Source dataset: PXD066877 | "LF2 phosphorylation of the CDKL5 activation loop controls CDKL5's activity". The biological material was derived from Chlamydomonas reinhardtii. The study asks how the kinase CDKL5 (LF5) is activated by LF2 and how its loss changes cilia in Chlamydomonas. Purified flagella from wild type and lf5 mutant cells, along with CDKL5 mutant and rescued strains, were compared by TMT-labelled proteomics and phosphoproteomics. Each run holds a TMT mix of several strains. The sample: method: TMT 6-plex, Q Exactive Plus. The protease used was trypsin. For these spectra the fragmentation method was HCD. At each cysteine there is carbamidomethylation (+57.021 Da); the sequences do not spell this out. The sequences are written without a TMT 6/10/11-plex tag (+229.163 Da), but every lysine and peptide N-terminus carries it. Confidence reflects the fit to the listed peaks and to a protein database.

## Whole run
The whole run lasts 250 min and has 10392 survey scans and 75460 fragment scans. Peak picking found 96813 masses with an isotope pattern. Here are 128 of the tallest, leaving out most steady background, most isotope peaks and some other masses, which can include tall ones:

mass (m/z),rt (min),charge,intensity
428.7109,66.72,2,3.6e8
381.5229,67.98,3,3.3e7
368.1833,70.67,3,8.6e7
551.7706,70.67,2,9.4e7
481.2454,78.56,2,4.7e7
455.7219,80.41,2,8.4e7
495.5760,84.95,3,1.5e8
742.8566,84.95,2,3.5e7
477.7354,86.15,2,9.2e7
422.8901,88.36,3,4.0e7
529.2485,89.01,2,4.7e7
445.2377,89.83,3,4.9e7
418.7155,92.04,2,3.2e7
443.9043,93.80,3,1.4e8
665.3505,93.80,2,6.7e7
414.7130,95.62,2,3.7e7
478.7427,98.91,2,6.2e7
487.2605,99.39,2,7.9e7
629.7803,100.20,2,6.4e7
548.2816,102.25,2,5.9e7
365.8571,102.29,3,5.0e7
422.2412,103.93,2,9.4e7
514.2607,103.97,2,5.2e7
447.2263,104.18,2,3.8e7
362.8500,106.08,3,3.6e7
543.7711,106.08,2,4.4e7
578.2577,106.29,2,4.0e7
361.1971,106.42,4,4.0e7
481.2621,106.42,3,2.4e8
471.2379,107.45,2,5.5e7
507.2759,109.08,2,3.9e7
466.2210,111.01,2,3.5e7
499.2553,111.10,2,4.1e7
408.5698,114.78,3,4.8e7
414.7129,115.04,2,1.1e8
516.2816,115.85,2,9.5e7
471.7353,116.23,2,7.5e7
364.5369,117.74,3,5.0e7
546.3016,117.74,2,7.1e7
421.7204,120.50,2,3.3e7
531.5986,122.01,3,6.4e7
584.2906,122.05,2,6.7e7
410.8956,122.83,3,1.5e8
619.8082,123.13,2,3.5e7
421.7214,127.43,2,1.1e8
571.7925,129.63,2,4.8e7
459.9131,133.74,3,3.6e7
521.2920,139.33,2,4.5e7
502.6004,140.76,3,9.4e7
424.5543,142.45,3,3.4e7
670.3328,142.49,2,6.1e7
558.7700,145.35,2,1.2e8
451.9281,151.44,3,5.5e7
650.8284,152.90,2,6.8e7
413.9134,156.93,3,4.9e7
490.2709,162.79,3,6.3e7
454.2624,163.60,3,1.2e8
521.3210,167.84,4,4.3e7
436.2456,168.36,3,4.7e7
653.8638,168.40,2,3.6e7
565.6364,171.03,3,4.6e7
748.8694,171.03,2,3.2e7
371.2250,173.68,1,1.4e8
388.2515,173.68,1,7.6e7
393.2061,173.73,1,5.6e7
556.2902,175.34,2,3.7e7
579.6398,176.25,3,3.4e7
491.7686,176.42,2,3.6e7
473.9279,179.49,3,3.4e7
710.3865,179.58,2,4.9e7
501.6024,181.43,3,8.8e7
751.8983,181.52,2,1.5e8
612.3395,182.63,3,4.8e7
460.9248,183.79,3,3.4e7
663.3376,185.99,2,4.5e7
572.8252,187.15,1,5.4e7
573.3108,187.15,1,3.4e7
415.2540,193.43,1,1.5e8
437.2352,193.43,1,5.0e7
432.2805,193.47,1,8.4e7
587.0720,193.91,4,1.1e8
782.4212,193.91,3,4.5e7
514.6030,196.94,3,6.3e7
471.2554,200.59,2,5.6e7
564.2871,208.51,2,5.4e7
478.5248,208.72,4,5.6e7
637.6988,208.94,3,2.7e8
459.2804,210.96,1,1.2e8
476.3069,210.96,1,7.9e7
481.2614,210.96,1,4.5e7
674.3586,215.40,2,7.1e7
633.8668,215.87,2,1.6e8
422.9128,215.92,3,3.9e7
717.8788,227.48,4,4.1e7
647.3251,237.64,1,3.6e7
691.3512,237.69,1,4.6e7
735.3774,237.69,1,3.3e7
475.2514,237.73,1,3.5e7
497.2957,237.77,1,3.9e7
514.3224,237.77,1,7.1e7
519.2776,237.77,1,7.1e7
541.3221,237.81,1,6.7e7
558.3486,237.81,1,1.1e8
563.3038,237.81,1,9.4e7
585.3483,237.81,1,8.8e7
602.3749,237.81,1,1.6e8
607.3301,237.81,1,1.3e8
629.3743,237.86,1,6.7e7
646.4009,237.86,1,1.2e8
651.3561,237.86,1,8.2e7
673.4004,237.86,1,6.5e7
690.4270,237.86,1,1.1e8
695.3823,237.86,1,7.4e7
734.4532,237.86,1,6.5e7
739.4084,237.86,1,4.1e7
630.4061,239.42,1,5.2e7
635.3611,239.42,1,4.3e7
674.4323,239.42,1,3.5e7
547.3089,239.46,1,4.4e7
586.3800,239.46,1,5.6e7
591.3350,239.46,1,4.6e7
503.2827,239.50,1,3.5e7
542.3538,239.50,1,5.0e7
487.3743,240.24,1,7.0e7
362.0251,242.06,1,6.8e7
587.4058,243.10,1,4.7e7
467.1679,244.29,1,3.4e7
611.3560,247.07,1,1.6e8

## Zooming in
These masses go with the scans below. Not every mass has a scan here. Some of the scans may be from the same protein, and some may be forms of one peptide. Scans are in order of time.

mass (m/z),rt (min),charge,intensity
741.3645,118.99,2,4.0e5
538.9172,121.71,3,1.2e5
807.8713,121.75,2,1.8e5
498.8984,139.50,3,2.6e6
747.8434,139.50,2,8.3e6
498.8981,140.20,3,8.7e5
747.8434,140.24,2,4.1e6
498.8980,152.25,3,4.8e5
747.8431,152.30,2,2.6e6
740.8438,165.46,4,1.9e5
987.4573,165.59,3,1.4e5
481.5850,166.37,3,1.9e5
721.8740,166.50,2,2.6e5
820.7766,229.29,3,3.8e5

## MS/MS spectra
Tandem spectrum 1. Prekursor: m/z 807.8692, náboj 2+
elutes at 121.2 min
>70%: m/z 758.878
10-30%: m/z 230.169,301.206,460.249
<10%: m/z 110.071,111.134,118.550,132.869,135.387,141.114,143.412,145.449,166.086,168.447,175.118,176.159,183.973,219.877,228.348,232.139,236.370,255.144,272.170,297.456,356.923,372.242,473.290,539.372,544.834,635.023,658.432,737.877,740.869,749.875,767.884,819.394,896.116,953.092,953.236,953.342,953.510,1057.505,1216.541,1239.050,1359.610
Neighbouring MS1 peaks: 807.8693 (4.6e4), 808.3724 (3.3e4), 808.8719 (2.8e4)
Ion assignments:
  175.118 y1+
  272.170 y2+
  460.249 y4+
  301.206 b1+
  372.242 b2+
  473.290 b3+
  255.144 y2-NH3+
  1216.541 y14-H3PO4+
  1057.505 b11-H3PO4+
  758.878 parent-H3PO4++
  230.169 tag ion
Likeliest peptide: AATGS(+79.97)GAGSADSTPR, toss-up, 50%; else AATGSGAGS(+79.97)ADSTPR, toss-up, 40%
The fragments leave the site open.
Source protein: Cyclic nucleotide-binding domain-containing protein (CHLRE_07g354650v5, A0A2K3DLJ1)

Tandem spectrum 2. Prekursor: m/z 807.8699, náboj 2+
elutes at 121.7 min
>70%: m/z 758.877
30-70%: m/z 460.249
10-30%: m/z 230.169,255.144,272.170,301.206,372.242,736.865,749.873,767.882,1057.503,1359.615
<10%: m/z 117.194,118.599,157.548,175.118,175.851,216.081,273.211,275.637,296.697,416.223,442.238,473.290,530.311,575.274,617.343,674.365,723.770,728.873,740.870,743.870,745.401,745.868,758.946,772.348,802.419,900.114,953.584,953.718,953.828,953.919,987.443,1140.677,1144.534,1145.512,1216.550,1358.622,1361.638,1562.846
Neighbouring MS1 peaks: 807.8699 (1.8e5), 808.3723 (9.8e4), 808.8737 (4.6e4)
Ion assignments:
  175.118 y1+
  272.170 y2+
  460.249 y4+
  575.274 y5+
  301.206 b1+
  372.242 b2+
  473.290 b3+
  530.311 b4+
  617.343 b5+
  674.365 b6+
  745.401 b7+
  802.419 b8+
  255.144 y2-NH3+
  442.238 y4-H2O+
  772.348 y8-H3PO4+
  987.443 y11-H3PO4+
  1145.512 y13-H3PO4+
  1216.550 y14-H3PO4+
  1057.503 b11-H3PO4+
  1144.534 b12-H3PO4+
  273.211 a1+
  758.877 parent-H3PO4++
  230.169 tag ion
Likeliest peptide: AATGSGAGS(+79.97)ADSTPR, near certain, 99%
Source protein: Cyclic nucleotide-binding domain-containing protein (CHLRE_07g354650v5, A0A2K3DLJ1)

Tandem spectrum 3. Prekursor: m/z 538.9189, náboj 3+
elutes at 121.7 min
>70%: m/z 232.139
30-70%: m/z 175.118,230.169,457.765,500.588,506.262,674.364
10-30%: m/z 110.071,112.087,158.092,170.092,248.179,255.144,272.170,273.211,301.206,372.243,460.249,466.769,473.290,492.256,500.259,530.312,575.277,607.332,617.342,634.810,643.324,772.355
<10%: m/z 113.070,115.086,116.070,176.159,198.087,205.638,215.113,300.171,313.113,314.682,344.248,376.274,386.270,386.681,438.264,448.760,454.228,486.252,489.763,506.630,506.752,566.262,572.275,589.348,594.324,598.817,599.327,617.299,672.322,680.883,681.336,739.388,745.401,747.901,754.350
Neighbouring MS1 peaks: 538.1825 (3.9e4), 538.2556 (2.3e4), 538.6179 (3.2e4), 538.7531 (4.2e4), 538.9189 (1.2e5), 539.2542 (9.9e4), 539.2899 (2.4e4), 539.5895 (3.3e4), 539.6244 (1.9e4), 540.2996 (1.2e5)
Same neutral mass as scan 2, at another charge and at about the same time. Recurring here: scan 2's b4+, b5+, b6+, b7+, y1+, y2+, y4+ and y5+.
Ion assignments:
  175.118 y1+
  272.170 y2+
  460.249 y4+
  575.277 y5+
  301.206 b1+
  372.243 b2+
  473.290 b3+
  530.312 b4+
  617.342 b5+
  674.364 b6+
  745.401 b7+
  158.092 y1-NH3+
  255.144 y2-NH3+
  772.355 y8-H3PO4+
  386.681 y8-H3PO4++
  599.327 b5-H2O+
  273.211 a1+
  344.248 a2+
  589.348 a5+
  112.087 immonium R-NH3
  230.169 tag ion
Likeliest peptide: AATGSGAGS(+79.97)ADSTPR, very likely, 90%
Source protein: Cyclic nucleotide-binding domain-containing protein (CHLRE_07g354650v5, A0A2K3DLJ1)

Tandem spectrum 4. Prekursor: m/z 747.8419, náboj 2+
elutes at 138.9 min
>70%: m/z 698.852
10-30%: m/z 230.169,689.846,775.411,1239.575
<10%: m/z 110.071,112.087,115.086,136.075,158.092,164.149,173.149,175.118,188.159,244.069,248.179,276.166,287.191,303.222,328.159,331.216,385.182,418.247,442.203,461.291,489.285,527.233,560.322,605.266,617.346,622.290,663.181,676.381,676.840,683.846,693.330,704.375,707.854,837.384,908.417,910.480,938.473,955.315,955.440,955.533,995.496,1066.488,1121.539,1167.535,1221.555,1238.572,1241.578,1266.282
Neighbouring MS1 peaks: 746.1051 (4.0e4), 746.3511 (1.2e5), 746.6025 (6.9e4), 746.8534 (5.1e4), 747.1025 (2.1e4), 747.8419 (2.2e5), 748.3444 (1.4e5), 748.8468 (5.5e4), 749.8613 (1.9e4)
Ion assignments:
  175.118 y1+
  276.166 y2+
  331.216 b1+
  418.247 b2+
  489.285 b3+
  560.322 b4+
  617.346 b5+
  704.375 b6+
  775.411 b7+
  938.473 b8+
  995.496 b9+
  158.092 y1-NH3+
  622.290 y6-H3PO4+
  693.330 y7-H3PO4+
  837.384 y9-H3PO4+
  908.417 y10-H3PO4+
  1066.488 y12-H3PO4+
  1121.539 b11-H3PO4+
  303.222 a1+
  461.291 a3+
  676.381 a6+
  910.480 a8+
  698.852 parent-H3PO4++
  112.087 immonium R-NH3
  136.075 immonium Y
  230.169 tag ion
Likeliest peptide: TSAAGSAYGGS(+79.97)TR, near certain, 98%
Source protein: Uncharacterized protein (CHLRE_09g389150v5, A0A2K3DDM6)

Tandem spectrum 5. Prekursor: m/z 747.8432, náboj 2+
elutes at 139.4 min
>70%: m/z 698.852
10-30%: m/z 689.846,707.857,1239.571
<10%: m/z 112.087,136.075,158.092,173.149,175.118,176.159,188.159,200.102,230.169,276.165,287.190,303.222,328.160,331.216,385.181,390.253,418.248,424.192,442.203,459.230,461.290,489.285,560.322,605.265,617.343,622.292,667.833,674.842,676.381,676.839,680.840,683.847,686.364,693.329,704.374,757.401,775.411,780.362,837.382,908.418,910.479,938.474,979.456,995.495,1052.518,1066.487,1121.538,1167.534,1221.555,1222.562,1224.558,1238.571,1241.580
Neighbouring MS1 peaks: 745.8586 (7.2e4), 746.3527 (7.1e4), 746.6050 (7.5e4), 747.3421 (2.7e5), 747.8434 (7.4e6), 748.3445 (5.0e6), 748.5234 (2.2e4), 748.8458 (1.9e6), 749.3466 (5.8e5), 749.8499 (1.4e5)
The same precursor as scan 4. Shared peaks include scan 4's b4+, b5+, b6+, b7+, b8+, b9+, y1+ and y2+.
Ion assignments:
  175.118 y1+
  276.165 y2+
  331.216 b1+
  418.248 b2+
  489.285 b3+
  560.322 b4+
  617.343 b5+
  704.374 b6+
  775.411 b7+
  938.474 b8+
  995.495 b9+
  1052.518 b10+
  158.092 y1-NH3+
  459.230 y5-H3PO4+
  622.292 y6-H3PO4+
  693.329 y7-H3PO4+
  780.362 y8-H3PO4+
  837.382 y9-H3PO4+
  908.418 y10-H3PO4+
  979.456 y11-H3PO4+
  1066.487 y12-H3PO4+
  686.364 b6-H2O+
  757.401 b7-H2O+
  1121.538 b11-H3PO4+
  303.222 a1+
  390.253 a2+
  461.290 a3+
  676.381 a6+
  910.479 a8+
  698.852 parent-H3PO4++
  200.102 internal AAG
  112.087 immonium R-NH3
  136.075 immonium Y
  230.169 tag ion
Likeliest peptide: TSAAGSAYGGS(+79.97)TR, near certain, 98%
Source protein: Uncharacterized protein (CHLRE_09g389150v5, A0A2K3DDM6)

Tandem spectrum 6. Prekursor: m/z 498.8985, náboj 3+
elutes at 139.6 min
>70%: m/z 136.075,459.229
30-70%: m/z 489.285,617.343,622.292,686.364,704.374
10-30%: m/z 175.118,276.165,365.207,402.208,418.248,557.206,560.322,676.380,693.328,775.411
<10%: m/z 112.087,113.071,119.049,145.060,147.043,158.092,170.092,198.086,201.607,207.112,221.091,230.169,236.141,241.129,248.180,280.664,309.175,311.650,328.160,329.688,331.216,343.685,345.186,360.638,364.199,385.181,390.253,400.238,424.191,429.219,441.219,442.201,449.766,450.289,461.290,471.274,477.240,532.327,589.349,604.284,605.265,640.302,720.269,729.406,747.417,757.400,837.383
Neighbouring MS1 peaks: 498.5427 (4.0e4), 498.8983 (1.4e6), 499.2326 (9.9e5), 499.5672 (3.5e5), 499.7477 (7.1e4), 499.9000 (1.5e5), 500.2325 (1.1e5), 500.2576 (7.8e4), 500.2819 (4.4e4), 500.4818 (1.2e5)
Same neutral mass as scan 5, in a different charge state and at about the same time. Shared peaks include scan 5's b2+, b3+, b4+, b5+, b6+, b7+, y1+ and y2+.
Ion assignments:
  175.118 y1+
  276.165 y2+
  557.206 y5+
  720.269 y6+
  360.638 y6++
  331.216 b1+
  418.248 b2+
  489.285 b3+
  560.322 b4+
  617.343 b5+
  704.374 b6+
  775.411 b7+
  158.092 y1-NH3+
  345.186 y3-H3PO4+
  402.208 y4-H3PO4+
  201.607 y4-H3PO4++
  459.229 y5-H3PO4+
  622.292 y6-H3PO4+
  311.650 y6-H3PO4++
  693.328 y7-H3PO4+
  837.383 y9-H3PO4+
  400.238 b2-H2O+
  471.274 b3-H2O+
  686.364 b6-H2O+
  757.400 b7-H2O+
  390.253 a2+
  461.290 a3+
  532.327 a4+
  589.349 a5+
  676.380 a6+
  747.417 a7+
  145.060 internal GS
  221.091 internal YG
  112.087 immonium R-NH3
  136.075 immonium Y
  230.169 tag ion
Likeliest peptide: TSAAGSAYGGS(+79.97)TR, very likely, 95%
Source protein: Uncharacterized protein (CHLRE_09g389150v5, A0A2K3DDM6)

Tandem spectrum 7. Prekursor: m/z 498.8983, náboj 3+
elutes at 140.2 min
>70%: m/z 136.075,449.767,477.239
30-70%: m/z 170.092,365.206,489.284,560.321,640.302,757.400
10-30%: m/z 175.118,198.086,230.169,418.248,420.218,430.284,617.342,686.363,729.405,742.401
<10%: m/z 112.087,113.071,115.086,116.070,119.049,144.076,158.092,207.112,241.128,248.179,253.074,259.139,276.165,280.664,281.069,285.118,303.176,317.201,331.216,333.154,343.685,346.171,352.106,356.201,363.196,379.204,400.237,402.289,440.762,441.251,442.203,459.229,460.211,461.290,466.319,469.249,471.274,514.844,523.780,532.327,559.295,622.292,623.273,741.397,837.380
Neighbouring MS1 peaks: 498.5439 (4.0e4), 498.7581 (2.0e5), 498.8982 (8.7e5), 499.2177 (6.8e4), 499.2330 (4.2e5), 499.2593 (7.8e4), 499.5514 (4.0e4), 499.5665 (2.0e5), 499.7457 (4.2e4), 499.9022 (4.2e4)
Same precursor as scan 6. A modification may sit on another residue here, which would move the fragments between the two sites. Recurring here: that scan's b1+, b2+, b3+, b4+, b5+, y1+ and y2+.
Ion assignments:
  175.118 y1+
  276.165 y2+
  363.196 y3+
  420.218 y4+
  477.239 y5+
  640.302 y6+
  331.216 b1+
  418.248 b2+
  489.284 b3+
  560.321 b4+
  617.342 b5+
  158.092 y1-NH3+
  259.139 y2-NH3+
  346.171 y3-NH3+
  459.229 y5-H2O+
  460.211 y5-NH3+
  622.292 y6-H2O+
  623.273 y6-NH3+
  400.237 b2-H2O+
  471.274 b3-H2O+
  686.363 b6-H3PO4+
  757.400 b7-H3PO4+
  461.290 a3+
  532.327 a4+
  112.087 immonium R-NH3
  136.075 immonium Y
  230.169 tag ion
Likeliest peptide: TSAAGS(+79.97)AYGGSTR, near certain, 99%
Source protein: Uncharacterized protein (CHLRE_09g389150v5, A0A2K3DDM6)

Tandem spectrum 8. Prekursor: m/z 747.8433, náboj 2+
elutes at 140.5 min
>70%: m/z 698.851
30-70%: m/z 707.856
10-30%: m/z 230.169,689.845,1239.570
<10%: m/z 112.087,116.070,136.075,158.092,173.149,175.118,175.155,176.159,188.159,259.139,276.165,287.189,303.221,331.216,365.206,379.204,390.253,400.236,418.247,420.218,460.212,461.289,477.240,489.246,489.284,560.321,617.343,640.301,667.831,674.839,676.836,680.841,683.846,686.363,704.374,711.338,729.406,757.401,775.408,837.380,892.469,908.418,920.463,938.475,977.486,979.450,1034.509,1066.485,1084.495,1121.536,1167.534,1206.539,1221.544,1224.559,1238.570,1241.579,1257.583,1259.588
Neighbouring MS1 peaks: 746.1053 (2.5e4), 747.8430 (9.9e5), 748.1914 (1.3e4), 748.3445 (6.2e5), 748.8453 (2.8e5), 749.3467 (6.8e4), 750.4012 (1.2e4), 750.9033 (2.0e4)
The same precursor as scan 5. A modification may sit on another residue here, which would move the fragments between the two sites. Recurring here: scan 5's b1+, b2+, b3+, b4+, b5+, y1+ and y2+.
Ion assignments:
  175.118 y1+
  276.165 y2+
  420.218 y4+
  477.240 y5+
  640.301 y6+
  711.338 y7+
  331.216 b1+
  418.247 b2+
  489.284 b3+
  560.321 b4+
  617.343 b5+
  158.092 y1-NH3+
  259.139 y2-NH3+
  460.212 y5-NH3+
  908.418 y10-H3PO4+
  979.450 y11-H3PO4+
  1066.485 y12-H3PO4+
  400.236 b2-H2O+
  686.363 b6-H3PO4+
  757.401 b7-H3PO4+
  920.463 b8-H3PO4+
  977.486 b9-H3PO4+
  1034.509 b10-H3PO4+
  1121.536 b11-H3PO4+
  303.221 a1+
  390.253 a2+
  461.289 a3+
  698.851 parent-H3PO4++
  112.087 immonium R-NH3
  136.075 immonium Y
  230.169 tag ion
Likeliest peptide: TSAAGS(+79.97)AYGGSTR, near certain, 99%
Source protein: Uncharacterized protein (CHLRE_09g389150v5, A0A2K3DDM6)

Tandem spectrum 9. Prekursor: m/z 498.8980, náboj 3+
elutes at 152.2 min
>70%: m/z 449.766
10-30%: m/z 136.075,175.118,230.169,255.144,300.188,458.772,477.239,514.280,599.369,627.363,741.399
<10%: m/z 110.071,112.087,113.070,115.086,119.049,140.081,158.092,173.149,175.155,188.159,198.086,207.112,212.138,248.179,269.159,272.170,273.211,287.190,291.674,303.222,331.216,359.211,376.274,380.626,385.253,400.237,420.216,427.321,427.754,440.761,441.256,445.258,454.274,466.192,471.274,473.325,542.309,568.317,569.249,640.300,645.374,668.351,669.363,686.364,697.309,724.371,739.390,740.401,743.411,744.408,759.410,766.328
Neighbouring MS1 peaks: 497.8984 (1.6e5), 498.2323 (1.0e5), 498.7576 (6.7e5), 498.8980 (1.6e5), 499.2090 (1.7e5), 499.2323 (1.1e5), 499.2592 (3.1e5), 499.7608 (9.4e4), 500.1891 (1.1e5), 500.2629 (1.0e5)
The same neutral mass as scan 8, at another charge, but 12 min later. A modification may sit on another residue here, which would move the fragments between the two sites. The peaks in common include scan 8's b1+, y1+, y4+, y5+ and y6+.
Ion assignments:
  175.118 y1+
  420.216 y4+
  477.239 y5+
  640.300 y6+
  331.216 b1+
  569.249 b3+
  697.309 b5+
  158.092 y1-NH3+
  400.237 b2-H3PO4+
  471.274 b3-H3PO4+
  542.309 b4-H3PO4+
  686.364 b6-H3PO4+
  766.328 b6-H2O+
  303.222 a1+
  112.087 immonium R-NH3
  136.075 immonium Y
  230.169 tag ion
Likeliest peptide: TS(+79.97)AAGSAYGGSTR, near certain, 98%
Source protein: Uncharacterized protein (CHLRE_09g389150v5, A0A2K3DDM6)

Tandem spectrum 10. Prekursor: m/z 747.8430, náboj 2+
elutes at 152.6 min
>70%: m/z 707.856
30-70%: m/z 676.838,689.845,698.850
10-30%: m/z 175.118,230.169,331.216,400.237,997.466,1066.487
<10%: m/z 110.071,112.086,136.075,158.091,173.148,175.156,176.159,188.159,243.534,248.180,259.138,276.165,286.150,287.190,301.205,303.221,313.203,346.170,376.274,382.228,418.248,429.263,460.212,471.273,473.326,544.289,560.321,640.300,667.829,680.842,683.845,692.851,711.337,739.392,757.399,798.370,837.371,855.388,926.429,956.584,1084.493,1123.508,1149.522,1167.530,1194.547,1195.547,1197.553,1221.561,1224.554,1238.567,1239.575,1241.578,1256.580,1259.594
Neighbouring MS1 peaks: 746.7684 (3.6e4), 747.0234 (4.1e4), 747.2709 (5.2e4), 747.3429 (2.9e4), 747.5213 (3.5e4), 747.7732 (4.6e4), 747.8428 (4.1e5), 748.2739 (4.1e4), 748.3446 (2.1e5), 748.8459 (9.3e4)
Same precursor as scan 5, but 13 min later. A modification may sit on another residue here, which would move the fragments between the two sites. Recurring here: that scan's b1+, y1+ and y2+.
Ion assignments:
  175.118 y1+
  276.165 y2+
  640.300 y6+
  711.337 y7+
  798.370 y8+
  926.429 y10+
  997.466 y11+
  331.216 b1+
  158.091 y1-NH3+
  259.138 y2-NH3+
  346.170 y3-NH3+
  460.212 y5-NH3+
  1066.487 y12-H3PO4+
  400.237 b2-H3PO4+
  471.273 b3-H3PO4+
  757.399 b7-H3PO4+
  837.371 b7-H2O+
  303.221 a1+
  698.850 parent-H3PO4++
  112.086 immonium R-NH3
  136.075 immonium Y
  230.169 tag ion
Likeliest peptide: TS(+79.97)AAGSAYGGSTR, very likely, 95%
Source protein: Uncharacterized protein (CHLRE_09g389150v5, A0A2K3DDM6)

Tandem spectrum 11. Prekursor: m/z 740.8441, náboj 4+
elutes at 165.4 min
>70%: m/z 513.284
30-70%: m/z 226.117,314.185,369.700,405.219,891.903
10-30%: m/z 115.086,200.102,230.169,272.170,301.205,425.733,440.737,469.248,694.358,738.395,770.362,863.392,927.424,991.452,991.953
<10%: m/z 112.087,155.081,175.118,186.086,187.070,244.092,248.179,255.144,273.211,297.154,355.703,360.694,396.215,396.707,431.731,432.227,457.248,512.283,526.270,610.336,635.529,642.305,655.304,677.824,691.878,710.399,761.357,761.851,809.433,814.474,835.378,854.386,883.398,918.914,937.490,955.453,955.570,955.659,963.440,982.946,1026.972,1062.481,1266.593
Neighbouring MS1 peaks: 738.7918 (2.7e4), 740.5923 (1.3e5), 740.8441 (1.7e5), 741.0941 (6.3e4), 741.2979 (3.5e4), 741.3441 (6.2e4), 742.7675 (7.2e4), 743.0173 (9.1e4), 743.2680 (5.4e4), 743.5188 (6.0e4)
Ion assignments:
  175.118 y1+
  272.170 y2+
  457.248 y4+
  301.205 b1+
  513.284 b3+
  610.336 b4+
  738.395 b5+
  809.433 b6+
  937.490 b8+
  255.144 y2-NH3+
  526.270 y5-H3PO4+
  694.358 y7-H3PO4+
  425.733 y8-H3PO4++
  642.305 y13-H3PO4++
  677.824 y14-H3PO4++
  770.362 y17-H3PO4++
  863.392 y19-H3PO4++
  891.903 y20-H3PO4++
  927.424 y21-H3PO4++
  991.452 y23-H3PO4++
  1026.972 y24-H3PO4++
  1062.481 y25-H3PO4++
  273.211 a1+
  710.399 a5+
  186.086 internal GQ
  187.070 internal GE
  200.102 internal QA
  226.117 internal PQ
  244.092 internal GGE
  297.154 internal PQA
  112.087 immonium R-NH3
  230.169 tag ion
  991.953 y23-H3PO4++ M+1
Likeliest peptide: APDPQAAGAAGGEGGAASGSSDRPAS(+79.97)GQPR at M+1, near certain, 99%
Source protein: Cyclic nucleotide-binding domain-containing protein (CHLRE_07g354650v5, A0A2K3DLJ1)

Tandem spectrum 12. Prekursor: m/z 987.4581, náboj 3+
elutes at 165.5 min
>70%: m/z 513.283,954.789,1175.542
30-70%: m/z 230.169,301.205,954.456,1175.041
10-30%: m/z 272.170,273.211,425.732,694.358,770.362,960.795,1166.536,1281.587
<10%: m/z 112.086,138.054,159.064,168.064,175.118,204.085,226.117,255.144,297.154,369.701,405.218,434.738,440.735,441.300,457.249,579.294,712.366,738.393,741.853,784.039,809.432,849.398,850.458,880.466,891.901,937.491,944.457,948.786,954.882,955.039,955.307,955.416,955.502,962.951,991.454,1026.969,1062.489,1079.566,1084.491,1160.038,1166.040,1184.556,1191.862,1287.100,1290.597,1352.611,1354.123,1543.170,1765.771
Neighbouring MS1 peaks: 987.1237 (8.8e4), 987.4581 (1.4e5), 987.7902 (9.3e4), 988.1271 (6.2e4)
Ion assignments:
  175.118 y1+
  272.170 y2+
  457.249 y4+
  301.205 b1+
  513.283 b3+
  738.393 b5+
  809.432 b6+
  880.466 b7+
  937.491 b8+
  1079.566 b10+
  255.144 y2-NH3+
  694.358 y7-H3PO4+
  850.458 y8-H3PO4+
  425.732 y8-H3PO4++
  741.853 y16-H3PO4++
  770.362 y17-H3PO4++
  891.901 y20-H3PO4++
  991.454 y23-H3PO4++
  1026.969 y24-H3PO4++
  1062.489 y25-H3PO4++
  1175.041 y27-H3PO4++
  1160.038 b25-NH3++
  273.211 a1+
  954.456 parent-H3PO4+++
  226.117 internal PQ
  297.154 internal PQA
  112.086 immonium R-NH3
  230.169 tag ion
  954.789 parent-H3PO4+++ M+1
  1175.542 y27-H3PO4++ M+1
Likeliest peptide: APDPQAAGAAGGEGGAASGSSDRPAS(+79.97)GQPR at M+1, likely, 75%; else APDPQAAGAAGGEGGAAS(+79.97)GSSDRPASGQPR at M+1, long shot, 5%; else APDPQAAGAAGGEGGAASGS(+79.97)SDRPASGQPR at M+1, long shot, 5%; else something else, long shot, 15%
The fragments leave the site open.
Source protein: Cyclic nucleotide-binding domain-containing protein (CHLRE_07g354650v5, A0A2K3DLJ1)

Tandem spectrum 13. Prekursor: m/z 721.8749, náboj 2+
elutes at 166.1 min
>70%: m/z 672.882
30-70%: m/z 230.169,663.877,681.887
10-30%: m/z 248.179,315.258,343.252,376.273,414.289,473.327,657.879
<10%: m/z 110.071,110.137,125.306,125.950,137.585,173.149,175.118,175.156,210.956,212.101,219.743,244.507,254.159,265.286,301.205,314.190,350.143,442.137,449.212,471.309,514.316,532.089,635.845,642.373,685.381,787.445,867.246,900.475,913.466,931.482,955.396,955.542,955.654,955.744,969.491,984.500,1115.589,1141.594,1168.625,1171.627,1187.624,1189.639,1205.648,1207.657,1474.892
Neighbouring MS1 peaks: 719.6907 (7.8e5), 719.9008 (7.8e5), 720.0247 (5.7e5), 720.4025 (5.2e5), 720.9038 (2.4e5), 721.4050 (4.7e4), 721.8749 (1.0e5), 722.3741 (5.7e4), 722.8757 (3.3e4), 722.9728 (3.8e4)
Ion assignments:
  376.273 y1+
  343.252 b1+
  414.289 b2+
  471.309 b3+
  642.373 b6+
  900.475 b10+
  955.396 y9-NH3+
  931.482 y10-H3PO4+
  969.491 b11-H3PO4+
  315.258 a1+
  672.882 parent-H3PO4++
  230.169 tag ion
Likeliest peptide: LAGGGGGGGSS(+79.97)K, very likely, 90%; else LAGGGGGGGS(+79.97)SK, long shot, 5%
The fragments leave the site open.
Source protein: Cyclic nucleotide-binding domain-containing protein (CHLRE_07g354650v5, A0A2K3DLJ1)

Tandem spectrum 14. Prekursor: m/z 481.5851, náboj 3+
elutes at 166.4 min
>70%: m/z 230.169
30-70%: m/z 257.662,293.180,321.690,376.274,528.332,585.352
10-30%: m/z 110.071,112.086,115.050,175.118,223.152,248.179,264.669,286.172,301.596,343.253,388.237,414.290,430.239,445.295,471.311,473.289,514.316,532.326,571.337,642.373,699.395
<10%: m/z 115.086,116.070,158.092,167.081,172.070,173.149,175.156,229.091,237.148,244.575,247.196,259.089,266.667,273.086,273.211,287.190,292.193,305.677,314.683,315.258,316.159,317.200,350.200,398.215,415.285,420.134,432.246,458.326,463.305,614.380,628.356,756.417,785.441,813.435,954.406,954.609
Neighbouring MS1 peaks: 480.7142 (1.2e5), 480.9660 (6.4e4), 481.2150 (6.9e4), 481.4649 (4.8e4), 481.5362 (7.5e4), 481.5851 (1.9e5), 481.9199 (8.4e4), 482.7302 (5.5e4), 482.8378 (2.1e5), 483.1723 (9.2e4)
The same neutral mass as scan 13, in a different charge state and at about the same time. Recurring here: that scan's b1+, b2+, b3+, b6+ and y1+.
Ion assignments:
  376.274 y1+
  343.253 b1+
  414.290 b2+
  471.311 b3+
  528.332 b4+
  585.352 b5+
  642.373 b6+
  699.395 b7+
  756.417 b8+
  813.435 b9+
  445.295 y2-H3PO4+
  223.152 y2-H3PO4++
  532.326 y3-H3PO4+
  266.667 y3-H3PO4++
  315.258 a1+
  614.380 a6+
  785.441 a9+
  172.070 internal GGG
  229.091 internal GGGG
  230.169 tag ion
Likeliest peptide: LAGGGGGGGSS(+79.97)K, likely, 80%; else LAGGGGGGGS(+79.97)SK, long shot, 15%
The fragments leave the site open.
Source protein: Cyclic nucleotide-binding domain-containing protein (CHLRE_07g354650v5, A0A2K3DLJ1)

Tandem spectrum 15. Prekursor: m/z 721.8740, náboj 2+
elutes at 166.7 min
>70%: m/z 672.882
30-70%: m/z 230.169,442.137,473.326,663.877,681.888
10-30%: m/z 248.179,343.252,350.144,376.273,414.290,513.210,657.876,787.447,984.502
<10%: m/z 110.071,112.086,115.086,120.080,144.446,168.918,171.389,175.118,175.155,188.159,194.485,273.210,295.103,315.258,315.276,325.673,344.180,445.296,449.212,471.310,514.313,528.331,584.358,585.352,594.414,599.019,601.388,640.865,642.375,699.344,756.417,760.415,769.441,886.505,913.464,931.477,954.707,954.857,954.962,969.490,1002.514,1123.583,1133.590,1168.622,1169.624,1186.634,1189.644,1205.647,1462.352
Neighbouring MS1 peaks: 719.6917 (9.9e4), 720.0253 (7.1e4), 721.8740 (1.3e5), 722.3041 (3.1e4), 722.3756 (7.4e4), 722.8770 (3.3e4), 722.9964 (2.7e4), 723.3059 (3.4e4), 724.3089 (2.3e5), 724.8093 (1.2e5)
Same precursor as scan 13. Shared peaks include scan 13's b1+, b2+, b3+, b6+ and y1+.
Ion assignments:
  376.273 y1+
  343.252 b1+
  414.290 b2+
  471.310 b3+
  528.331 b4+
  585.352 b5+
  642.375 b6+
  756.417 b8+
  445.296 y2-H3PO4+
  760.415 y7-H3PO4+
  931.477 y10-H3PO4+
  1002.514 y11-H3PO4+
  969.490 b11-H3PO4+
  315.258 a1+
  672.882 parent-H3PO4++
  230.169 tag ion
Likeliest peptide: LAGGGGGGGSS(+79.97)K, likely, 75%; else LAGGGGGGGS(+79.97)SK, long shot, 25%
The fragments leave the site open.
Source protein: Cyclic nucleotide-binding domain-containing protein (CHLRE_07g354650v5, A0A2K3DLJ1)

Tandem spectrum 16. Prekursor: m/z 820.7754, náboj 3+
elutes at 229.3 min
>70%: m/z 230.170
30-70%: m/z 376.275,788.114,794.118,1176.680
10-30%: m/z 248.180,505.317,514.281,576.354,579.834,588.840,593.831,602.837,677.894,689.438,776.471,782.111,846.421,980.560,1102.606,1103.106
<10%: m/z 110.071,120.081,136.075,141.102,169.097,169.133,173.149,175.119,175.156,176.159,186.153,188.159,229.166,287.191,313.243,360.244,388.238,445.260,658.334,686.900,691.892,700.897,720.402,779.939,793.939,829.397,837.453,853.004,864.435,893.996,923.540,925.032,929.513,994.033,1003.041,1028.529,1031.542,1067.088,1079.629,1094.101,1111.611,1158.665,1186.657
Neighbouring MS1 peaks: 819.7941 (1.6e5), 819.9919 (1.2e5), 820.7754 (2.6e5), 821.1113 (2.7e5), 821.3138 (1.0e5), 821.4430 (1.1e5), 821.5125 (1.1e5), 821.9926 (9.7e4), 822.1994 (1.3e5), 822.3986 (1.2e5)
Ion assignments:
  376.275 y1+
  505.317 y2+
  576.354 y3+
  689.438 y4+
  776.471 y5+
  923.540 y6+
  980.560 y7+
  1079.629 y8+
  1176.680 y9+
  588.840 y9++
  853.004 y13++
  925.032 y15++
  287.191 b1+
  388.238 b2+
  445.260 b3+
  1158.665 y9-H2O+
  579.834 y9-H2O++
  1028.529 y17-NH3++
  514.281 b4-H3PO4+
  658.334 b6-H3PO4+
  829.397 b9-H3PO4+
  1186.657 b10-H3PO4+
  593.831 b10-H3PO4++
  691.892 b12-H3PO4++
  720.402 b13-H3PO4++
  793.939 b14-H3PO4++
  837.453 b15-H3PO4++
  893.996 b16-H3PO4++
  929.513 b17-H3PO4++
  994.033 b18-H3PO4++
  360.244 a2+
  788.114 parent-H3PO4+++
  120.081 immonium F
  230.170 tag ion
Likeliest peptide: GTGS(+79.97)GSGGGKPVGFSLAEK, very likely, 90%; else GTGSGS(+79.97)GGGKPVGFSLAEK, long shot, 10%
The fragments leave the site open.
Source protein: Cyclic nucleotide-binding domain-containing protein (CHLRE_07g354650v5, A0A2K3DLJ1)

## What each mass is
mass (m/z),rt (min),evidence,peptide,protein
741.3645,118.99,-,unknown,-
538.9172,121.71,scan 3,AATGSGAGS(+79.97)ADSTPR,Cyclic nucleotide-binding domain-containing protein (A0A2K3DLJ1)
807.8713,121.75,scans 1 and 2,AATGSGAGS(+79.97)ADSTPR,Cyclic nucleotide-binding domain-containing protein (A0A2K3DLJ1)
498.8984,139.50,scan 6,TSAAGSAYGGS(+79.97)TR,Uncharacterized protein (A0A2K3DDM6)
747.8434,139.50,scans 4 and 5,TSAAGSAYGGS(+79.97)TR,Uncharacterized protein (A0A2K3DDM6)
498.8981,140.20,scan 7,TSAAGS(+79.97)AYGGSTR,Uncharacterized protein (A0A2K3DDM6)
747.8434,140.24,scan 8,TSAAGS(+79.97)AYGGSTR,Uncharacterized protein (A0A2K3DDM6)
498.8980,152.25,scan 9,TS(+79.97)AAGSAYGGSTR,Uncharacterized protein (A0A2K3DDM6)
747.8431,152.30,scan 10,TS(+79.97)AAGSAYGGSTR,Uncharacterized protein (A0A2K3DDM6)
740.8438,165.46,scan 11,APDPQAAGAAGGEGGAASGSSDRPAS(+79.97)GQPR at M+1,Cyclic nucleotide-binding domain-containing protein (A0A2K3DLJ1)
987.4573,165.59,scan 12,APDPQAAGAAGGEGGAASGSSDRPAS(+79.97)GQPR at M+1 (site uncertain),Cyclic nucleotide-binding domain-containing protein (A0A2K3DLJ1)
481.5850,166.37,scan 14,LAGGGGGGGSS(+79.97)K (site uncertain),Cyclic nucleotide-binding domain-containing protein (A0A2K3DLJ1)
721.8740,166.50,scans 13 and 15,LAGGGGGGGSS(+79.97)K (site uncertain),Cyclic nucleotide-binding domain-containing protein (A0A2K3DLJ1)
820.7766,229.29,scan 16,GTGS(+79.97)GSGGGKPVGFSLAEK (site uncertain),Cyclic nucleotide-binding domain-containing protein (A0A2K3DLJ1)

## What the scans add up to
- Scans 1, 2, 3, 11, 12, 13, 14, 15 and 16: 4 peptides of Cyclic nucleotide-binding domain-containing protein (CHLRE_07g354650v5, A0A2K3DLJ1). These scans cover residues 615-633, 637-651, 686-697 and 729-758 of its 3624 residues.